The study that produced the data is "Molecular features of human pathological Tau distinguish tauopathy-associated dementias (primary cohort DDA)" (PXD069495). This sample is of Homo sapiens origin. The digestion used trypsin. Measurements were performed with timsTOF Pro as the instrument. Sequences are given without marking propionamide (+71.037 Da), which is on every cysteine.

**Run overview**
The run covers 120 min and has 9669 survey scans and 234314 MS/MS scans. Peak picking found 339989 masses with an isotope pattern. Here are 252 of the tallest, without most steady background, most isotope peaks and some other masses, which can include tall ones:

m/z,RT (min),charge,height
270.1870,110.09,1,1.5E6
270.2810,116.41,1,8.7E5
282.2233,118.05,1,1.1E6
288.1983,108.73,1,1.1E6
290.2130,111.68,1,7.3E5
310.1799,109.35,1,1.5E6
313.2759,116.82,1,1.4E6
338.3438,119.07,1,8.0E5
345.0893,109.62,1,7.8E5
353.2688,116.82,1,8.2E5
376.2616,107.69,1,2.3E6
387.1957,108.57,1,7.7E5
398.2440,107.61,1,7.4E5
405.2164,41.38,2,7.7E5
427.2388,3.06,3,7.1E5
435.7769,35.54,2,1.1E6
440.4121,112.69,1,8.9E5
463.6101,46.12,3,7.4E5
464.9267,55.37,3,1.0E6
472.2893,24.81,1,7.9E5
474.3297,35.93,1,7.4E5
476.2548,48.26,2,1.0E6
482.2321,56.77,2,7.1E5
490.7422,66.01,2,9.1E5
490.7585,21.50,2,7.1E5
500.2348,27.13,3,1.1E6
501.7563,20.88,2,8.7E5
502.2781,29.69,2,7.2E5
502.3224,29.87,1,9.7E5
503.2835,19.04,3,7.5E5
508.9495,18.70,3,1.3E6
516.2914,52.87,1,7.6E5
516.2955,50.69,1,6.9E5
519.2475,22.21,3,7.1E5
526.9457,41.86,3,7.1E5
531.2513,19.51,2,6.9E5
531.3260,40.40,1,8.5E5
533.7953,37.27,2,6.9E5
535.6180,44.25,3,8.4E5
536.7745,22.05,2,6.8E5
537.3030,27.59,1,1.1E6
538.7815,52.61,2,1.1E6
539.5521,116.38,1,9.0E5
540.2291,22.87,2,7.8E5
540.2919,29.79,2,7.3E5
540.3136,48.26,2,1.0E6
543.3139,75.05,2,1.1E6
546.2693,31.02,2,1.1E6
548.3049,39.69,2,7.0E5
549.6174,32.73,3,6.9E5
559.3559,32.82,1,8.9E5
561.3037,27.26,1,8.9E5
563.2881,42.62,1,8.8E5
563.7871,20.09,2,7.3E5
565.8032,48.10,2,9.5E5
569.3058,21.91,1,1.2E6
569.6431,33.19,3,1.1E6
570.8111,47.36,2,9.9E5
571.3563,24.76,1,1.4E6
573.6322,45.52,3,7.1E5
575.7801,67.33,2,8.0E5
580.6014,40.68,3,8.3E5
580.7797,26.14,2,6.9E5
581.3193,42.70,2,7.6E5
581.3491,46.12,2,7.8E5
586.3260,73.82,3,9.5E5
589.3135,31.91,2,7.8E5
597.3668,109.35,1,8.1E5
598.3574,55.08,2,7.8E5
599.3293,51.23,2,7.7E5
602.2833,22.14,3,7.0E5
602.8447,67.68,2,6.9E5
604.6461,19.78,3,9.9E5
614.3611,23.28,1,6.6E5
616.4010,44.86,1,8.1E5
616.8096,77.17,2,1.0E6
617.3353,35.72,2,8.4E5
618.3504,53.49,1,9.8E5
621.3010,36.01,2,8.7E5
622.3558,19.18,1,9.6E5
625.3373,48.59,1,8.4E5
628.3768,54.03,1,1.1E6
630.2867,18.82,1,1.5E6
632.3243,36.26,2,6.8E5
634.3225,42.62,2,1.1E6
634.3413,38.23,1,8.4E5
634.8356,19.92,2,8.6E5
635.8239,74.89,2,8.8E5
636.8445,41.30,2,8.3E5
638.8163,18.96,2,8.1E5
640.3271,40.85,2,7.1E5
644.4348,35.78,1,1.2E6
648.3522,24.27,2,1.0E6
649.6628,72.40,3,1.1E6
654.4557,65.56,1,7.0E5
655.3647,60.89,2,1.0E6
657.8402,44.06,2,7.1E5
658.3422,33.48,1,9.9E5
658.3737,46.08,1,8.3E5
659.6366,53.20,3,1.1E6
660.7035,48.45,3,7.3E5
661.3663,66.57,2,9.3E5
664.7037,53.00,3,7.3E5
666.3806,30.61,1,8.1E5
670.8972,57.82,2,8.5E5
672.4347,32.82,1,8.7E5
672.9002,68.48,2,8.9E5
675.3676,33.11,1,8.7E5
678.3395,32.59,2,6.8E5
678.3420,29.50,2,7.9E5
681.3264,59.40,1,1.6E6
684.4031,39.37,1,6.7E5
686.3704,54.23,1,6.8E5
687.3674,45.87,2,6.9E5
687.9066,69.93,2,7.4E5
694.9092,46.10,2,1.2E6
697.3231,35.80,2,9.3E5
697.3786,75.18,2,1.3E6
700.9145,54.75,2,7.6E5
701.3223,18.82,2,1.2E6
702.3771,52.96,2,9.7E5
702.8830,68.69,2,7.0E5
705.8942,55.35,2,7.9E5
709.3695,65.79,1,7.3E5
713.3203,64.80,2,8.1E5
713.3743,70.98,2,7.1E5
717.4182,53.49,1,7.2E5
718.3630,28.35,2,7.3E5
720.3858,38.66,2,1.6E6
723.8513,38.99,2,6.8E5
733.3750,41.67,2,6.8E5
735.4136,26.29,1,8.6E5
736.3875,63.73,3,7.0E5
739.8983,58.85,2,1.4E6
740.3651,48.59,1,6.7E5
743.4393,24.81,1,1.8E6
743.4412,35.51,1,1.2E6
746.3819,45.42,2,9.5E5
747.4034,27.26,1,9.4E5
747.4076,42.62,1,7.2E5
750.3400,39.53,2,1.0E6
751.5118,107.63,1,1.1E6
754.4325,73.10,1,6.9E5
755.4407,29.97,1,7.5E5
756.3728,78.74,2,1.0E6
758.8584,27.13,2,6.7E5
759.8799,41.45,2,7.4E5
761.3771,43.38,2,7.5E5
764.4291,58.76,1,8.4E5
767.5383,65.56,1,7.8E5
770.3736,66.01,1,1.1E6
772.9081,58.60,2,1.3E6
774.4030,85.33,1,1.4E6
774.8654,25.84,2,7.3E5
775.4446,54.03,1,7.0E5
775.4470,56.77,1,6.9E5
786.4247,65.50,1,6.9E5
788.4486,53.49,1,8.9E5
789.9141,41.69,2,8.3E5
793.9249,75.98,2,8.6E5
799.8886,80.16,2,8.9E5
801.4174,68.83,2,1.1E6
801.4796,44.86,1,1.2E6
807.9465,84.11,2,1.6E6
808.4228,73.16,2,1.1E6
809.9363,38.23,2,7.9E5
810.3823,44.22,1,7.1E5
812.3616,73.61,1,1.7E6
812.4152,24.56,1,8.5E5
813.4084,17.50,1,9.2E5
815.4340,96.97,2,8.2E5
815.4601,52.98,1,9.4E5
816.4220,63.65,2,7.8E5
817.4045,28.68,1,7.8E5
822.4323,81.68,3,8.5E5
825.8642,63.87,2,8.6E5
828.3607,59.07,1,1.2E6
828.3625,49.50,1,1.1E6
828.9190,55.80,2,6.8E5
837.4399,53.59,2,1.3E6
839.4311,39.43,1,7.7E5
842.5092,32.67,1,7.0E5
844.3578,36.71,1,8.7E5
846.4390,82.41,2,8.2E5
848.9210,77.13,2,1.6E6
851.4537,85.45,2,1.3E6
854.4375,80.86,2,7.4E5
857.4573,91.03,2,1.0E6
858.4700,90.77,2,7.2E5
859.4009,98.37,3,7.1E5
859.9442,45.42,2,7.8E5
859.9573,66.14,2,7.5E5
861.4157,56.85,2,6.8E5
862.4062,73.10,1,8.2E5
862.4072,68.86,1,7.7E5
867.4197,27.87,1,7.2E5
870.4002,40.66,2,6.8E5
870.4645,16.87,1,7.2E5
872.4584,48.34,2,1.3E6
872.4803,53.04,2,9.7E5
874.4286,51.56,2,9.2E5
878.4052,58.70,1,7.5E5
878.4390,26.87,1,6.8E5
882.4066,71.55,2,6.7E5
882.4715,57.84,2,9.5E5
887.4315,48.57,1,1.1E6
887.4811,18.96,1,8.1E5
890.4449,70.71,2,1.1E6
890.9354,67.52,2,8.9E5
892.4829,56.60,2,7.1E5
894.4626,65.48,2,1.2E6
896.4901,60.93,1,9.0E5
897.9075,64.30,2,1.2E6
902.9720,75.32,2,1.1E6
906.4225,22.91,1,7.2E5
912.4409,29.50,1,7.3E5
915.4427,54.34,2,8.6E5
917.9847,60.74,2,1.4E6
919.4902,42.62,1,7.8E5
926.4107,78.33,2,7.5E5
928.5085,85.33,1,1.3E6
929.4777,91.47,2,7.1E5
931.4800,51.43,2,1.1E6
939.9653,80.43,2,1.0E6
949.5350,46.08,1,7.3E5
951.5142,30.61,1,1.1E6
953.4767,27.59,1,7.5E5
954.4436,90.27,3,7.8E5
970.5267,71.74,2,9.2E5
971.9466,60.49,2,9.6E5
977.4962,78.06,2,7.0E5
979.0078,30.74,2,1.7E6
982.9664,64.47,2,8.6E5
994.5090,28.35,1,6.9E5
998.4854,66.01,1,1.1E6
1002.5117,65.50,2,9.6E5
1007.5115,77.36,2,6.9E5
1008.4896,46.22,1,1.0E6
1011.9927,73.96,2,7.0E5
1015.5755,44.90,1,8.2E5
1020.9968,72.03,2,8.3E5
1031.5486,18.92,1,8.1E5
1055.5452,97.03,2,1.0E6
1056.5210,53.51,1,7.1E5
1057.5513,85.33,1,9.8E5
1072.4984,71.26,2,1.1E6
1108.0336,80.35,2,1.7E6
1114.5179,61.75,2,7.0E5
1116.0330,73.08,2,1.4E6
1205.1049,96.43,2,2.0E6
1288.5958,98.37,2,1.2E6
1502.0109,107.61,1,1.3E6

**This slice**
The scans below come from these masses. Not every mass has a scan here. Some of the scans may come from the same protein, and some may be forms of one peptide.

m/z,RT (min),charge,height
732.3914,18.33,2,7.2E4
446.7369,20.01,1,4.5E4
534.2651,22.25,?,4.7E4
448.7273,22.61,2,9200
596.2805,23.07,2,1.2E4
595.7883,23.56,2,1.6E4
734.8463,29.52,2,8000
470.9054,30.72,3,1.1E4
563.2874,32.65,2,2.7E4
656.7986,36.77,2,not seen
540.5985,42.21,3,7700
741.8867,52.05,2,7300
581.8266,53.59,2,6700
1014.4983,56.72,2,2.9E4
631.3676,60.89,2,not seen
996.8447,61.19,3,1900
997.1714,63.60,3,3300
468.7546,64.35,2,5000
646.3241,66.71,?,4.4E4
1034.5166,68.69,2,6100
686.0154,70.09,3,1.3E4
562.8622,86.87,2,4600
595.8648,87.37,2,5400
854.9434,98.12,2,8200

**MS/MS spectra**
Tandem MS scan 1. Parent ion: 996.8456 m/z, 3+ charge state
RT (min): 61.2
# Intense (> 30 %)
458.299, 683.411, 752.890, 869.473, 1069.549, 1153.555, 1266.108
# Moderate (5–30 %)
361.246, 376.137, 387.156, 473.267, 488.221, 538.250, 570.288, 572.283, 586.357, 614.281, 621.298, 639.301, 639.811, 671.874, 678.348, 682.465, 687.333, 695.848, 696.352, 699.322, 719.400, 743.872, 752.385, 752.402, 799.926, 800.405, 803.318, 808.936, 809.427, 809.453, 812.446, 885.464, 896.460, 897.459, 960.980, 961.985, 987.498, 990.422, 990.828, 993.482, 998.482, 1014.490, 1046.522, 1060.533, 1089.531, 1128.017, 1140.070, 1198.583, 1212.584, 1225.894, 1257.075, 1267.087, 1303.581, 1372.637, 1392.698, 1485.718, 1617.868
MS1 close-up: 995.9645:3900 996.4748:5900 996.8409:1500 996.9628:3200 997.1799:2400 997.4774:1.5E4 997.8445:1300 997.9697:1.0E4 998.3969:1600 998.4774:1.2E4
Top candidate: KPQSAVYSTGSNGILLCEAEGEPQPTIK [0.90]
Annotation: 458.299 = y4+, 683.411 = y6+, 869.473 = y8+, 1069.549 = y10+, 1266.108 = b24++, 1153.555 = b22++, 808.936 = b16++, 1372.637 = y12+, 1198.583 = y11+, 799.926 = b16-H2O++, 1089.531 = b11-NH3+, 586.357 = y5+, 488.221 = internal-LCEA, 987.498 = b19-NH3++, 1060.533 = b20++, 687.333 = b14-NH3++, 812.446 = y7+, 639.301 = b13++, 752.402 = b15++, 1485.718 = y13+, 361.246 = y3+, 695.848 = b14++, 990.828 = prec-H2O+++, 743.872 = b15-NH3++

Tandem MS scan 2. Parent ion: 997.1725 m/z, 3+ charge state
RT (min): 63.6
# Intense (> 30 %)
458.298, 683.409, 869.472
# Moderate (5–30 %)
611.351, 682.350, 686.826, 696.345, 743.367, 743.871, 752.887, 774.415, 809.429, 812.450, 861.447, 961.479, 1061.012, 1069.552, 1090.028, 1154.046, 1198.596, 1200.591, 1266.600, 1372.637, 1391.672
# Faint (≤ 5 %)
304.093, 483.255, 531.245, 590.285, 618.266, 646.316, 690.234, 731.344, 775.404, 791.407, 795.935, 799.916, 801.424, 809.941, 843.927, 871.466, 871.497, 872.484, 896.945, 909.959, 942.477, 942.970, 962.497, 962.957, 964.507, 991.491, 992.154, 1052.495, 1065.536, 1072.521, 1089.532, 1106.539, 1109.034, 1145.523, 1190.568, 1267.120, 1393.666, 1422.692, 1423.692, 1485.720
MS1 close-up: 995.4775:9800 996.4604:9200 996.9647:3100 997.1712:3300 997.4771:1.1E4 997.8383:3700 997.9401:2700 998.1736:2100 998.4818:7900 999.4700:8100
Against scan 1, this peptide measures about 0.98 Da heavier. Recurring here: that scan's y4+, y6+, y7+, y8+, y10+, y11+, y12+ and y13+. Moved by the same mass, divided by the ion's charge: scan 1's b14++ to 696.345, b15++ to 752.887, b16++ to 809.429, b20++ to 1061.012, b22++ to 1154.046.
Top candidate: KPQSAVYSTGSN(deam)GILLCEAEGEPQPTIK [0.95]
Annotation: 683.409 = y6+, 458.298 = y4+, 869.472 = y8+, 1069.552 = y10+, 696.345 = b14++, 1154.046 = b22++, 1372.637 = y12+, 809.429 = b16++, 752.887 = b15++, 611.351 = b6+, 686.826 = y12++, 1061.012 = b20++, 1198.596 = y11+, 812.450 = y7+, 1266.600 = b24++, 774.415 = b7+, 743.871 = y13++ isotope, 743.367 = y13++, 1090.028 = b21++ isotope, 1391.672 = b14+, 861.447 = b8+, 1485.720 = y13+, 1145.523 = b22-NH3++, 942.970 = y17++ isotope, 1422.692 = y27-NH3++, 646.316 = internal-PQSAVY, 1106.539 = b11+, 483.255 = internal-PQSAV, 991.491 = prec-NH3+++, 1089.532 = b21++, 1052.495 = b20-NH3++, 962.497 = b9+, 799.916 = y14++, 942.477 = y17++

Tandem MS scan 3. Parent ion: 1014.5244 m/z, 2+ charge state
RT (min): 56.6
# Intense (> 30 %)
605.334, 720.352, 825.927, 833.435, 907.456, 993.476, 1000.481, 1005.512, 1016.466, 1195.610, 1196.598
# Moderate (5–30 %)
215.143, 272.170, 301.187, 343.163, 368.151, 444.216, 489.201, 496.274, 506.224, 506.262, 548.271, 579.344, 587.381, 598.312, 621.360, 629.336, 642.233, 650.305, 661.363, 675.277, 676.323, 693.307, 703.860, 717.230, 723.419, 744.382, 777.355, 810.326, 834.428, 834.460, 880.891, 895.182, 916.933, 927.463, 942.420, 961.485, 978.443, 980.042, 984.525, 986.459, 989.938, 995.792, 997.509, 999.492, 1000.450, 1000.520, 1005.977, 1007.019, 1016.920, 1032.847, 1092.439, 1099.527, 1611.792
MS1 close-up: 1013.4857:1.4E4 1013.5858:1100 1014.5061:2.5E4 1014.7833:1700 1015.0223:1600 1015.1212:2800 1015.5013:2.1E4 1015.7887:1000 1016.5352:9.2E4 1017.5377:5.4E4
Top candidate: TIYQVDLPHTAIQEASNK [0.99]
Annotation: 1195.610 = y11+, 605.334 = b5+, 907.456 = y16++, 825.927 = y15++, 720.352 = b6+, 833.435 = b7+, 1005.512 = prec-H2O++, 506.262 = b4+, 961.485 = y9+, 343.163 = internal-QVD, 703.860 = y13-NH3++, 506.224 = internal-YQVD, 598.312 = y11++, 676.323 = y6+, 215.143 = b2+, 548.271 = y5+

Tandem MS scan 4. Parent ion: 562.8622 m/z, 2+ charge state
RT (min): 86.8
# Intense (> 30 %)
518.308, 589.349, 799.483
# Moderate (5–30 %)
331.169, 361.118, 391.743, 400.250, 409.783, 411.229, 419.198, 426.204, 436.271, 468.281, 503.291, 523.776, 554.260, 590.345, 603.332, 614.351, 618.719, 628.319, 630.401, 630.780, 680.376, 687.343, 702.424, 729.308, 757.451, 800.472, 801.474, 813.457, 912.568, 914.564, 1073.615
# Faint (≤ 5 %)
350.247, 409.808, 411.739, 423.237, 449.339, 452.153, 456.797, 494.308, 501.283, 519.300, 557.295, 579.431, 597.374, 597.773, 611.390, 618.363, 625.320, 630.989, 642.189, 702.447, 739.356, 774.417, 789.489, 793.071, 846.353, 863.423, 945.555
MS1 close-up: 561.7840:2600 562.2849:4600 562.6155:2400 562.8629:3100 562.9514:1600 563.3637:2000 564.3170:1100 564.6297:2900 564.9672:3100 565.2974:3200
Top candidate: VILPLAPFVR [0.99]
Annotation: 799.483 = y7+, 518.308 = y4+, 589.349 = y5+, 702.424 = y6+, 912.568 = y8+, 400.250 = y7++, 501.283 = y4-NH3+

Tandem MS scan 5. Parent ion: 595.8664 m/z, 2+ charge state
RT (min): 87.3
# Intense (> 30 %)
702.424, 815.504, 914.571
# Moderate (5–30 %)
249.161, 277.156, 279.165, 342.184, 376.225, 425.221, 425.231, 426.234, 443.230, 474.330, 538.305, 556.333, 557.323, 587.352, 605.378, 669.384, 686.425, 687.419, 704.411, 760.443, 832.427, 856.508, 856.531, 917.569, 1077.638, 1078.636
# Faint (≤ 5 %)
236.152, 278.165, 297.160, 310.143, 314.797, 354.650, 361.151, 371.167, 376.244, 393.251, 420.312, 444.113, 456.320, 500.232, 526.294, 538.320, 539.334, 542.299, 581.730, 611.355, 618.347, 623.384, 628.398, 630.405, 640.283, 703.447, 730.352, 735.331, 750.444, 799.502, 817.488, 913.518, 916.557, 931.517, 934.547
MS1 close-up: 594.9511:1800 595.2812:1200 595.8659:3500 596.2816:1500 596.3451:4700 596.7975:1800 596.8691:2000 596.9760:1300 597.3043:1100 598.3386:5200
Top candidate: IYVLPMLTIK [0.99]
Annotation: 702.424 = y6+, 914.571 = y8+, 815.504 = y7+, 376.225 = b3+, 443.230 = internal-PMLT, 587.352 = prec-NH3++, 474.330 = y4+, 277.156 = b2+, 1078.636 = y9+ isotope, 249.161 = a2+, 1077.638 = y9+, 605.378 = y5+, 342.184 = internal-LPM, 913.518 = b8-H2O+, 456.320 = y4-H2O+, 931.517 = b8+

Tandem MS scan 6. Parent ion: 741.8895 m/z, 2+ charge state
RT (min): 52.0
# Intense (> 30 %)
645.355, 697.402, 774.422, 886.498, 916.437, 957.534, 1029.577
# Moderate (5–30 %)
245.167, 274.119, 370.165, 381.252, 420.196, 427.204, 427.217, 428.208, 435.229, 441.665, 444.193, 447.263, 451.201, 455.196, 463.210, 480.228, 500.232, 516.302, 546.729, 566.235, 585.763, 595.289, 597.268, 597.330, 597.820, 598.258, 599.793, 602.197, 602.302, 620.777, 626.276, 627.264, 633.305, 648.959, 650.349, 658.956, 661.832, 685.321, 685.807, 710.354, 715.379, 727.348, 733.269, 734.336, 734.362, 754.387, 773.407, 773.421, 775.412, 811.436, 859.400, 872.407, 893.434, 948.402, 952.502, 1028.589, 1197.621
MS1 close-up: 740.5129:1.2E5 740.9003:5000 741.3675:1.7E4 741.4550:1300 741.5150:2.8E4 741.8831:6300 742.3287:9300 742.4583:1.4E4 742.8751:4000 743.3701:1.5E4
Top candidate: FGSYAAIQENALAK [0.90]
Annotation: 886.498 = y8+, 957.534 = y9+, 645.355 = y6+, 773.421 = y7+, 710.354 = b7+, 1028.589 = y10+, 597.268 = b6+, 274.119 = b3-H2O+, 455.196 = b4+

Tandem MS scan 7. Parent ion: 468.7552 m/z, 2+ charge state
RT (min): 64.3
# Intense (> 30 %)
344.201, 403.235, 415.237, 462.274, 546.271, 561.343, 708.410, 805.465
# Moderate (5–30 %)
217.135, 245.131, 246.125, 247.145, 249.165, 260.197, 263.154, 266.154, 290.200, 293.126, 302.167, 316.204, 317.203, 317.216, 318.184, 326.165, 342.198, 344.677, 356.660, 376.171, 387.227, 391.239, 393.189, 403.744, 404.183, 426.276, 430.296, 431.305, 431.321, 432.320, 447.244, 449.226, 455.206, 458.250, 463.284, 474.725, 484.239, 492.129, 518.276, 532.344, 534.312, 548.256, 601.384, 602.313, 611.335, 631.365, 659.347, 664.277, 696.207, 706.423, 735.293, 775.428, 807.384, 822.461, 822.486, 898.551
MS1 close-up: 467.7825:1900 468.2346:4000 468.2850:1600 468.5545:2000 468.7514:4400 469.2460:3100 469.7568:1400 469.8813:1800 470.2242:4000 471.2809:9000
Top candidate: MPFVAMIK [0.99]
Annotation: 708.410 = y6+, 415.237 = internal-PFVA, 561.343 = y5+, 403.235 = y7++, 546.271 = b5+, 805.465 = y7+, 462.274 = y4+, 391.239 = y3+, 376.171 = b3+, 318.184 = internal-FVA, 260.197 = y2+

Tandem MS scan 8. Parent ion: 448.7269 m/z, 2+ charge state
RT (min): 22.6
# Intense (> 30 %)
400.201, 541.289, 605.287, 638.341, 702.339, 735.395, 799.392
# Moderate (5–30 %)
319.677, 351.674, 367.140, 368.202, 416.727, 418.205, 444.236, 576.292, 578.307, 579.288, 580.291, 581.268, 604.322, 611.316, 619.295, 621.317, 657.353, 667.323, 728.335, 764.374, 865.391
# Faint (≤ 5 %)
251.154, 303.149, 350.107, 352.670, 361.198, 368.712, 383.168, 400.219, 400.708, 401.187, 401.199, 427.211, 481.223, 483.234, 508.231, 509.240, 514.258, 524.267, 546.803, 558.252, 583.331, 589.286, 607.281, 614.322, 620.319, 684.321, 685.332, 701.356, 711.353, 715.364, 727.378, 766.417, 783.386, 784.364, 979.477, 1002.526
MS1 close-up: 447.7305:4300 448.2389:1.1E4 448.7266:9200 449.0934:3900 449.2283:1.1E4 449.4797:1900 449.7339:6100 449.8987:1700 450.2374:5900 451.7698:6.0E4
Top candidate: PPPPM(ox)WR [0.98]
Annotation: 638.341 = y5-CH4SO+, 702.339 = y5+, 735.395 = y6-CH4SO+, 605.287 = y4+, 799.392 = y6+, 541.289 = y4-CH4SO+, 400.201 = y6++, 351.674 = y5++, 368.202 = y6-CH4SO++, 319.677 = y5-CH4SO++, 416.727 = prec-CH4SO++, 444.236 = y3-CH4SO+, 508.231 = y3+, 303.149 = y4++, 361.198 = y2+

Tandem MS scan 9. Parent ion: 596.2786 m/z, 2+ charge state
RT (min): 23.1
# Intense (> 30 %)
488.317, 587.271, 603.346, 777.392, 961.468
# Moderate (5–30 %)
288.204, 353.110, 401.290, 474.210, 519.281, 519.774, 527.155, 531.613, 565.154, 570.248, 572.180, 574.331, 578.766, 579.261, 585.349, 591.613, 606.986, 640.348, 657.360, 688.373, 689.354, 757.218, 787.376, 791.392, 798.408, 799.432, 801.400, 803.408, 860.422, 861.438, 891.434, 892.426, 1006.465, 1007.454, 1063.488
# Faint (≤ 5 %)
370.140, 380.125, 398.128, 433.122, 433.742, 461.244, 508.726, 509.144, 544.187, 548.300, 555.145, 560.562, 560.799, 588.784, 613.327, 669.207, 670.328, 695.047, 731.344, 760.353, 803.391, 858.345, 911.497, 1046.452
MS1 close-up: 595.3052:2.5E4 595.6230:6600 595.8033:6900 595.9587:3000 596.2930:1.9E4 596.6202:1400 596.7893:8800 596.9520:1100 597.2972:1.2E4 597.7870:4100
Top candidate: QGDNCDSIIR [0.99]
Annotation: 587.271 = prec-H2O++, 777.392 = y6+, 603.346 = y5+, 488.317 = y4+, 891.434 = y7+, 288.204 = y2+, 1063.488 = y9+, 1006.465 = y8+, 401.290 = y3+, 572.180 = b5-NH3+, 1046.452 = y9-NH3+, 398.128 = b4-NH3+

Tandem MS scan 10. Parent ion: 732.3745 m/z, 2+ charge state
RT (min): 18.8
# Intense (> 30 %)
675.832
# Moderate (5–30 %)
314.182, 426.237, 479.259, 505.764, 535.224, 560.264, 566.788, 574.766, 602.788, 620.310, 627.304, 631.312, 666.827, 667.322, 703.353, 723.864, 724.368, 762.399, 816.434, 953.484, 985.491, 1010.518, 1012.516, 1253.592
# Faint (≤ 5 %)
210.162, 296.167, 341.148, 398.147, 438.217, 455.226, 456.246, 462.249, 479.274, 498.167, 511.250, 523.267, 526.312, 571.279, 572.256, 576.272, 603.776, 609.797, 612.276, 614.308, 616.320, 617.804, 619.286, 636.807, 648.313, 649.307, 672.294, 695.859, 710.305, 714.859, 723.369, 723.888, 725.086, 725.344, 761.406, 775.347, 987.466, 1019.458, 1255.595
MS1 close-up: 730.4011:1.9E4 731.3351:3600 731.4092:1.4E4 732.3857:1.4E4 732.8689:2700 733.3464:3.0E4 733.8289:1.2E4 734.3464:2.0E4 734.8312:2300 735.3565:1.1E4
Top candidate: IPNEGHISHFQGK [0.99]
Annotation: 675.832 = y12++, 703.353 = y6+, 667.322 = y12-NH3++, 724.368 = prec-NH3++ isotope, 723.864 = prec-NH3++, 479.259 = y4+, 627.304 = y11++, 816.434 = y7+, 953.484 = y8+, 1253.592 = y11+, 1010.518 = y9+, 566.788 = b10++, 314.182 = y3-H2O+, 535.224 = internal-PNEGH, 505.764 = y9++, 985.491 = b9+, 666.827 = y12-H2O++, 723.369 = prec-H2O++, 616.320 = y5+, 341.148 = internal-PNE, 648.313 = b6+, 511.250 = b5+, 761.406 = b7+

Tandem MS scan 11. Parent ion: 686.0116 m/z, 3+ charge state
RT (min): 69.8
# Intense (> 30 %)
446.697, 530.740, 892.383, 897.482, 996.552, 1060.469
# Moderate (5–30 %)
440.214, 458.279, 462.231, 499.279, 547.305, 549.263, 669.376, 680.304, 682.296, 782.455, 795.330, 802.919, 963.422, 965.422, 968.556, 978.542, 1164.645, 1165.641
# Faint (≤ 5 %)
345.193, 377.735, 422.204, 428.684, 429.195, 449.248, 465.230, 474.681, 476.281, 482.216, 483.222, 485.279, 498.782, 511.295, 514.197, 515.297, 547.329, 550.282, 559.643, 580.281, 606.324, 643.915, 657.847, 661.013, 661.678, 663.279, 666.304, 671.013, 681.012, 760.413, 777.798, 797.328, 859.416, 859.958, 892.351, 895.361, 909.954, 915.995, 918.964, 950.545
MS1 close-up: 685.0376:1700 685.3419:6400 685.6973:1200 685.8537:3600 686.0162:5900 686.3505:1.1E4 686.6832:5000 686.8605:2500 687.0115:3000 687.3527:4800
Top candidate: YSTPRMPWHDIASAVHGK selected as M+3 [0.55]; else none of these [0.45]
Annotation: 897.482 = y9+, 782.455 = y8+, 669.376 = y7+, 802.919 = y14++, 449.248 = y9++, 511.295 = y5+

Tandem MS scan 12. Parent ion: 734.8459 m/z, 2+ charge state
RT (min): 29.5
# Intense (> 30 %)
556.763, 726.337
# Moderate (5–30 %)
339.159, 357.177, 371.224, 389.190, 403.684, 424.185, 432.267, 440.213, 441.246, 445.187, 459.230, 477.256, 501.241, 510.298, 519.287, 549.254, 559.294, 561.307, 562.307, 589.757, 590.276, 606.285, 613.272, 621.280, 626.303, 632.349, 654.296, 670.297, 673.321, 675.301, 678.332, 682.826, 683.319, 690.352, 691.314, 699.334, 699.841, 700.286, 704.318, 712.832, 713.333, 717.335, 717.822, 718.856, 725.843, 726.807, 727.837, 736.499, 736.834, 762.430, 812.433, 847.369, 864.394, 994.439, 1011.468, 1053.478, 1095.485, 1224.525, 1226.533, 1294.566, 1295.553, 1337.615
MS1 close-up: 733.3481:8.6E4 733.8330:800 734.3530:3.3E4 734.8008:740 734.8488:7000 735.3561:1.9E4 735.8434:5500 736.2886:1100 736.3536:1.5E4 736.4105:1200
Top candidate: NLETFCEETRR [0.99]
Annotation: 726.337 = prec-NH3++, 556.763 = y8++, 847.369 = y6-NH3+, 1224.525 = y9-NH3+, 864.394 = y6+, 725.843 = prec-H2O++, 673.321 = y5-NH3+, 994.439 = y7-NH3+, 1095.485 = y8-NH3+, 1011.468 = y7+, 690.352 = y5+, 561.307 = y4+, 621.280 = y9++, 432.267 = y3+, 1337.615 = y10-NH3+, 1294.566 = b10+, 357.177 = b3+, 440.213 = b4-H2O+, 424.185 = y6-NH3++

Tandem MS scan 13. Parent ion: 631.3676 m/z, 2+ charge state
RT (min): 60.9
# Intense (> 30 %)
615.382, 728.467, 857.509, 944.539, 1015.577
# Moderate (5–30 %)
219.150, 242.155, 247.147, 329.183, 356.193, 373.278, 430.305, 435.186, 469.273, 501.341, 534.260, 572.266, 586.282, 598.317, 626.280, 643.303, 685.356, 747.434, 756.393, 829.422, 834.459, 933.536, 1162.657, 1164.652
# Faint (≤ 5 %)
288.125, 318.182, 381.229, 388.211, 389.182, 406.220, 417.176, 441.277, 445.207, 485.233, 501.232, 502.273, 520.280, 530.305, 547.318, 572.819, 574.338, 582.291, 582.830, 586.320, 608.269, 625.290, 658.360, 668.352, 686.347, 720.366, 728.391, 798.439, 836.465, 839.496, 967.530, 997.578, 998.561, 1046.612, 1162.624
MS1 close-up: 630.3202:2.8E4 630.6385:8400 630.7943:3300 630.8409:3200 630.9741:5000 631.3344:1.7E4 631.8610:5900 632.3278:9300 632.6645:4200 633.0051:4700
Top candidate: VFASELNAGIIK [0.99]
Annotation: 1015.577 = y10+, 944.539 = y9+, 728.467 = y7+, 615.382 = y6+, 857.509 = y8+, 501.341 = y5+, 430.305 = y4+, 247.147 = b2+, 356.193 = internal-LNAG, 1162.657 = y11+, 219.150 = a2+, 373.278 = y3+, 435.186 = internal-FASE, 534.260 = b5+, 998.561 = y10-NH3+, 572.819 = y11-H2O++, 997.578 = y10-H2O+, 839.496 = y8-H2O+, 318.182 = b3+

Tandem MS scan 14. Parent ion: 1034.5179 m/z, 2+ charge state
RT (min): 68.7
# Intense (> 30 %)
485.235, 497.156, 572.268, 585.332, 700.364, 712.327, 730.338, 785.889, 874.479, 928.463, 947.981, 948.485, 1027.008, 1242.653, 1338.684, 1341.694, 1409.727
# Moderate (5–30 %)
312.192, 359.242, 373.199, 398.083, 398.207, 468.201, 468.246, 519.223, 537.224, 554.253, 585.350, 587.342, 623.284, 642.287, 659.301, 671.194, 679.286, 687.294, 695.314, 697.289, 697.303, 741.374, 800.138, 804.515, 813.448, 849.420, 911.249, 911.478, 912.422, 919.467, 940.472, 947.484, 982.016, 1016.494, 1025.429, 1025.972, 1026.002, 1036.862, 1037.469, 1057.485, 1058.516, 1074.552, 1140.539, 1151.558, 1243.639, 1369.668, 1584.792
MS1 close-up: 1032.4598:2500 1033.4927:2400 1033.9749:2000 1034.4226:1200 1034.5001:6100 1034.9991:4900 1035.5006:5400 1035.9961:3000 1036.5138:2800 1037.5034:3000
Top candidate: SSPVNSSAPLAEDIDPELAR [0.99]
Annotation: 730.338 = b8+, 1338.684 = y12+, 712.327 = b8-H2O+, 700.364 = y6+, 485.235 = b5+, 1409.727 = y13+, 585.332 = y5+, 572.268 = b6+, 928.463 = y8+, 940.472 = b10+, 1026.002 = prec-NH3++, 1140.539 = b12+, 659.301 = b7+, 468.201 = b5-NH3+, 947.484 = y18++, 813.448 = y7+, 849.420 = y16++, 359.242 = y3+, 554.253 = b6-H2O+

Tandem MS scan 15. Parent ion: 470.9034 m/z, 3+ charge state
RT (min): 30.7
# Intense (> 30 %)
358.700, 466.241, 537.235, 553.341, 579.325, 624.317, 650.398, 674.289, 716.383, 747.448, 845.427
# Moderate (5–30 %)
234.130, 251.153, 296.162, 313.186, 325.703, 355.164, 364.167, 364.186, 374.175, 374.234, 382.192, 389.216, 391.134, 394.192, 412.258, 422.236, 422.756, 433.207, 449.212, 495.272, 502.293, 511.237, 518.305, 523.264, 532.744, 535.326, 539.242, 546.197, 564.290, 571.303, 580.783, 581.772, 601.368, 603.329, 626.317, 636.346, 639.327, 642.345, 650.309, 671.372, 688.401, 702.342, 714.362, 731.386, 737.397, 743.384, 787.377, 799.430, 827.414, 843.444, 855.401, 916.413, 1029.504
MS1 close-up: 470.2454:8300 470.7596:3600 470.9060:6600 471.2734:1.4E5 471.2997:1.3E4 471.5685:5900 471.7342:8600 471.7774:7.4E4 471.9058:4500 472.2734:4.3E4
Top candidate: LHMLELHCESK [0.99]
Annotation: 674.289 = y5+, 537.235 = y4+, 624.317 = b5+, 433.207 = y10+++, 382.192 = b3+, 787.377 = y6+, 1029.504 = y8+, 364.186 = b3-H2O+, 580.783 = y9++, 251.153 = b2+, 495.272 = b4+, 737.397 = b6+, 916.413 = y7+, 394.192 = y6++

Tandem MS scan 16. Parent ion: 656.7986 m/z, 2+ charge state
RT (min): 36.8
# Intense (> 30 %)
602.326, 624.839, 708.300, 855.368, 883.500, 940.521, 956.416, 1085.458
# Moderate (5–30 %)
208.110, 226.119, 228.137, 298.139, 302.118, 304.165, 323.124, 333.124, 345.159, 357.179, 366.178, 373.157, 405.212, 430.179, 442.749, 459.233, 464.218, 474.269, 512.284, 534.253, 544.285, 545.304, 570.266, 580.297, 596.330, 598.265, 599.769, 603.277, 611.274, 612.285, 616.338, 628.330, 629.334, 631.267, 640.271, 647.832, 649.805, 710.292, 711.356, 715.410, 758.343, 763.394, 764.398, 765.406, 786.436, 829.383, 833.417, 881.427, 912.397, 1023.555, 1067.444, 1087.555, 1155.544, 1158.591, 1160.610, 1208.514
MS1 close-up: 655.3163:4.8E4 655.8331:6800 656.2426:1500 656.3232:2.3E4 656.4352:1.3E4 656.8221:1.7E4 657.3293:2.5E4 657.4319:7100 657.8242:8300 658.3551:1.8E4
Relative to scan 12, the neutral mass is about 156.09 Da lighter. Recurring here: scan 12's b3+. Shifted by that mass: that scan's y4+ to 405.212 (y3+ here), y5+ to 534.253 (y4+ here), y6+ to 708.300 (y5+ here), y7+ to 855.368 (y6+ here).
Top candidate: NLETFCEETR [0.99]
Annotation: 956.416 = y7+, 1085.458 = y8+, 855.368 = y6+, 708.300 = y5+, 534.253 = y4+, 1067.444 = y8-H2O+, 405.212 = y3+, 357.179 = b3+, 228.137 = b2+, 599.769 = y9++

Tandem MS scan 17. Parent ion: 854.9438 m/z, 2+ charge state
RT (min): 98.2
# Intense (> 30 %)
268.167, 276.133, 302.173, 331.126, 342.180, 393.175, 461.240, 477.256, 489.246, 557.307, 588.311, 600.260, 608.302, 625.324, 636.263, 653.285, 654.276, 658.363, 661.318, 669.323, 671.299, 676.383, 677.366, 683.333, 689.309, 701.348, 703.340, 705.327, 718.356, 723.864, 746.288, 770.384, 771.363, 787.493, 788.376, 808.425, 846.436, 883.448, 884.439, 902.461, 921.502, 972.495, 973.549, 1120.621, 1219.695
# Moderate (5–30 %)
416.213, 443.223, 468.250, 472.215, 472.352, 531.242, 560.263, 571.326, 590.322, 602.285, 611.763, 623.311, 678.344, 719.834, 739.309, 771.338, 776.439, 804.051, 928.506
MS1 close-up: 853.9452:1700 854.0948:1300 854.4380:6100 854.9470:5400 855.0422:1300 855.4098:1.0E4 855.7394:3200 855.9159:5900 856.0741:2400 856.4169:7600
Top candidate: SITNDSAVLSLFQSIN [0.99]
Annotation: 461.240 = y4+, 788.376 = b8+, 884.439 = b9-NH3+, 671.299 = b7-H2O+, 608.302 = y5+, 331.126 = internal-TND, 689.309 = b7+, 921.502 = y8+, 808.425 = y7+, 846.436 = prec-NH3++, 883.448 = b9-H2O+, 600.260 = b6-H2O+, 302.173 = b3+, 661.318 = a7+, 443.223 = y4-H2O+, 531.242 = b5+, 416.213 = b4+

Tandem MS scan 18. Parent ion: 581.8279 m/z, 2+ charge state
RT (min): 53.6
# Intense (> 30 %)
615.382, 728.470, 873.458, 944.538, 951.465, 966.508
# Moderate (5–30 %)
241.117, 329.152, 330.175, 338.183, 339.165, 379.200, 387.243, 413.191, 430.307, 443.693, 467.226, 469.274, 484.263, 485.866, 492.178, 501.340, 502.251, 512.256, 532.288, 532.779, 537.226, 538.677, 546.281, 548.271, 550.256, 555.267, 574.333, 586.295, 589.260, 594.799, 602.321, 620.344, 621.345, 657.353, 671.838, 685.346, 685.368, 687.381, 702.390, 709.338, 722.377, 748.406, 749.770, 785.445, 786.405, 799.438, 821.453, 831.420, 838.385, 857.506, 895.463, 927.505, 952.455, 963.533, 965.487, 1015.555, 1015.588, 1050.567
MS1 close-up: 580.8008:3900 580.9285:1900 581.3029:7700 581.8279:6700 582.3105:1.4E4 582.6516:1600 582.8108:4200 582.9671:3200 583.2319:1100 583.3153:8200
Against scan 13, this peptide measures about 99.08 Da lighter. The peaks in common include scan 13's y4+, y5+, y6+, y7+, y8+, y9+ and y10+.
Top candidate: FASELNAGIIK [0.99]
Annotation: 944.538 = y9+, 615.382 = y6+, 728.470 = y7+, 857.506 = y8+, 1015.588 = y10+, 430.307 = y4+, 927.505 = y9-NH3+, 501.340 = y5+, 548.271 = b5+

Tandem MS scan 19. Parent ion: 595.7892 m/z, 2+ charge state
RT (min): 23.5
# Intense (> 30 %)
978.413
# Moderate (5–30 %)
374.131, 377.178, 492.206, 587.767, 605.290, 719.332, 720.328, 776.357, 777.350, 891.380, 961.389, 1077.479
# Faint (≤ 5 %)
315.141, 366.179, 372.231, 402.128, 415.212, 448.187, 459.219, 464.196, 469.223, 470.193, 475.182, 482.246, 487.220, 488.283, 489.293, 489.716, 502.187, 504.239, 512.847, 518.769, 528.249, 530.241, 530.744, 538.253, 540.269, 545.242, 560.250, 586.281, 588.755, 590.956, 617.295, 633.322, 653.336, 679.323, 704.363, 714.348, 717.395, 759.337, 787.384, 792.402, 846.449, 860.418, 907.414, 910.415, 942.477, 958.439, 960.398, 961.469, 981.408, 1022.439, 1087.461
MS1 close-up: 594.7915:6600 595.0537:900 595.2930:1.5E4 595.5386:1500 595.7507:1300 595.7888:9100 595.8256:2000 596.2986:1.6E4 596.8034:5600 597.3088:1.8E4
Top candidate: ITEADEKNDR [0.25]; else none of these [0.75]
Annotation: 776.357 = y6+, 1077.479 = y9+, 759.337 = y6-NH3+, 958.439 = y8-H2O+, 787.384 = b7+, 415.212 = b4+, 530.241 = b5+

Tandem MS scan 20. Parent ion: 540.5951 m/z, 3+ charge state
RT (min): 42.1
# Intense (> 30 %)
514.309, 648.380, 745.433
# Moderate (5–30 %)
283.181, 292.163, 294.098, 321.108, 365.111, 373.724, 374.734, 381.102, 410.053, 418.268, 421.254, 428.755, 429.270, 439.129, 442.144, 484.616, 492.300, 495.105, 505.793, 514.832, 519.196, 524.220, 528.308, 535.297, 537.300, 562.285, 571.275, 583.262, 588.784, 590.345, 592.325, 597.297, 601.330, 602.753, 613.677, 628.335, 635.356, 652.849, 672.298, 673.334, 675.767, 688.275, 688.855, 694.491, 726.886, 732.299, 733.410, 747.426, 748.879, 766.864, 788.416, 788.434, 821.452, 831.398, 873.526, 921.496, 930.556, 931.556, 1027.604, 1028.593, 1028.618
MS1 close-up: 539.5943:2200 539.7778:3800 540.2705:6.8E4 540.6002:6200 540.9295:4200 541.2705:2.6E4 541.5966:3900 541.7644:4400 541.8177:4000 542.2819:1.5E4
Top candidate: EDCCPGKPLNVFR [0.99]
Annotation: 745.433 = y6+, 514.309 = y9++, 648.380 = y5+, 535.297 = y4+, 601.330 = y10++, 873.526 = y7+, 931.556 = y8+ isotope, 505.793 = y9-NH3++, 930.556 = y8+, 428.755 = y7-NH3++, 1027.604 = y9+, 421.254 = y3+

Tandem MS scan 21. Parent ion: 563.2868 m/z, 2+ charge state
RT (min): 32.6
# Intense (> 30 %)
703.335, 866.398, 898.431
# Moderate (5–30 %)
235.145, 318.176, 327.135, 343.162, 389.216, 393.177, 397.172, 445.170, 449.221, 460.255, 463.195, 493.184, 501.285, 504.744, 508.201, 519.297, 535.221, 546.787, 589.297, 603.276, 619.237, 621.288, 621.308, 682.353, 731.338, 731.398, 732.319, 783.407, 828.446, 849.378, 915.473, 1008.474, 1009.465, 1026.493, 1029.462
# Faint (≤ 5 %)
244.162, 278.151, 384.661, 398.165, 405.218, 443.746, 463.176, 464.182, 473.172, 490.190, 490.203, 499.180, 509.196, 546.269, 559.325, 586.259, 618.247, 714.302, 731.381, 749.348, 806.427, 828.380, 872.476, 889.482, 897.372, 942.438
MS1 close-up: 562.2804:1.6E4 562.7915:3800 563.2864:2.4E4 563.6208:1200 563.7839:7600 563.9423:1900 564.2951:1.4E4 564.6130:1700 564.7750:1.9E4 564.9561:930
Top candidate: VQDTYQIMK [0.99]
Annotation: 898.431 = y7+, 682.353 = y5+, 1009.465 = y8-NH3+, 783.407 = y6+, 519.297 = y4+, 504.744 = y8-H2O++, 508.201 = internal-QDTY, 1026.493 = y8+, 393.177 = internal-TYQ, 1008.474 = y8-H2O+, 501.285 = y4-H2O+, 343.162 = b3+, 278.151 = y2+

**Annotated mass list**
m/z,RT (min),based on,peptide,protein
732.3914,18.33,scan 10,IPNEGHISHFQGK,CHL1
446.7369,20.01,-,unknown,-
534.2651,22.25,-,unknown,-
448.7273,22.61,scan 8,PPPPM(ox)WR,RNPS1
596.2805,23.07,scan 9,QGDNCDSIIR,LARS1
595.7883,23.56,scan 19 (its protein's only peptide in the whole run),ITEADEKNDR (only a guess),"MRPL46, if the peptide is right (rests on one peptide)"
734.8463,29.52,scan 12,NLETFCEETRR,LARS1
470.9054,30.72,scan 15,LHMLELHCESK,CHL1
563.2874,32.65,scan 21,VQDTYQIMK,HGS
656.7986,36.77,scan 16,NLETFCEETR,LARS1
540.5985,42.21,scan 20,EDCCPGKPLNVFR,LARS1
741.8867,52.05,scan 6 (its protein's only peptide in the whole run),FGSYAAIQENALAK,PLD1 (rests on one peptide)
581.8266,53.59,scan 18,FASELNAGIIK,LARS1
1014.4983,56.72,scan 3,TIYQVDLPHTAIQEASNK,PLEKHM2
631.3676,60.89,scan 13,VFASELNAGIIK,LARS1
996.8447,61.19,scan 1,KPQSAVYSTGSNGILLCEAEGEPQPTIK,CHL1
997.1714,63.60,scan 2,KPQSAVYSTGSN(deam)GILLCEAEGEPQPTIK,CHL1
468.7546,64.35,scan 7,MPFVAMIK,LARS1
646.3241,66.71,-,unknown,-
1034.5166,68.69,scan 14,SSPVNSSAPLAEDIDPELAR,HGS
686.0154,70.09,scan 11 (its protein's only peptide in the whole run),YSTPRMPWHDIASAVHGK selected as M+3 (uncertain),"PLD1, if the peptide is right (rests on one peptide)"
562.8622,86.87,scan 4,VILPLAPFVR,CHL1
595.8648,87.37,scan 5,IYVLPMLTIK,LARS1
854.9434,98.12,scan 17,SITNDSAVLSLFQSIN,HGS

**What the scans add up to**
- Scans 1, 2, 4, 10 and 15: 4 peptides of Neural cell adhesion molecule L1-like protein (CHL1, O00533). These scans cover residues 94-106, 336-363, 529-539 and 672-681 of its 1208 residues.
- Scans 5, 7, 9, 12, 13, 16, 18 and 20: 8 peptides of Leucine--tRNA ligase, cytoplasmic (LARS1, Q9P2J5). These scans cover residues 372-381, 549-559, 796-807, 990-997, 1050-1062 and 1089-1098 of its 1176 residues.
- Scans 14, 17 and 21: 3 peptides of Hepatocyte growth factor-regulated tyrosine kinase substrate (HGS, O14964). These scans cover residues 128-136, 309-328 and 432-447 of its 777 residues.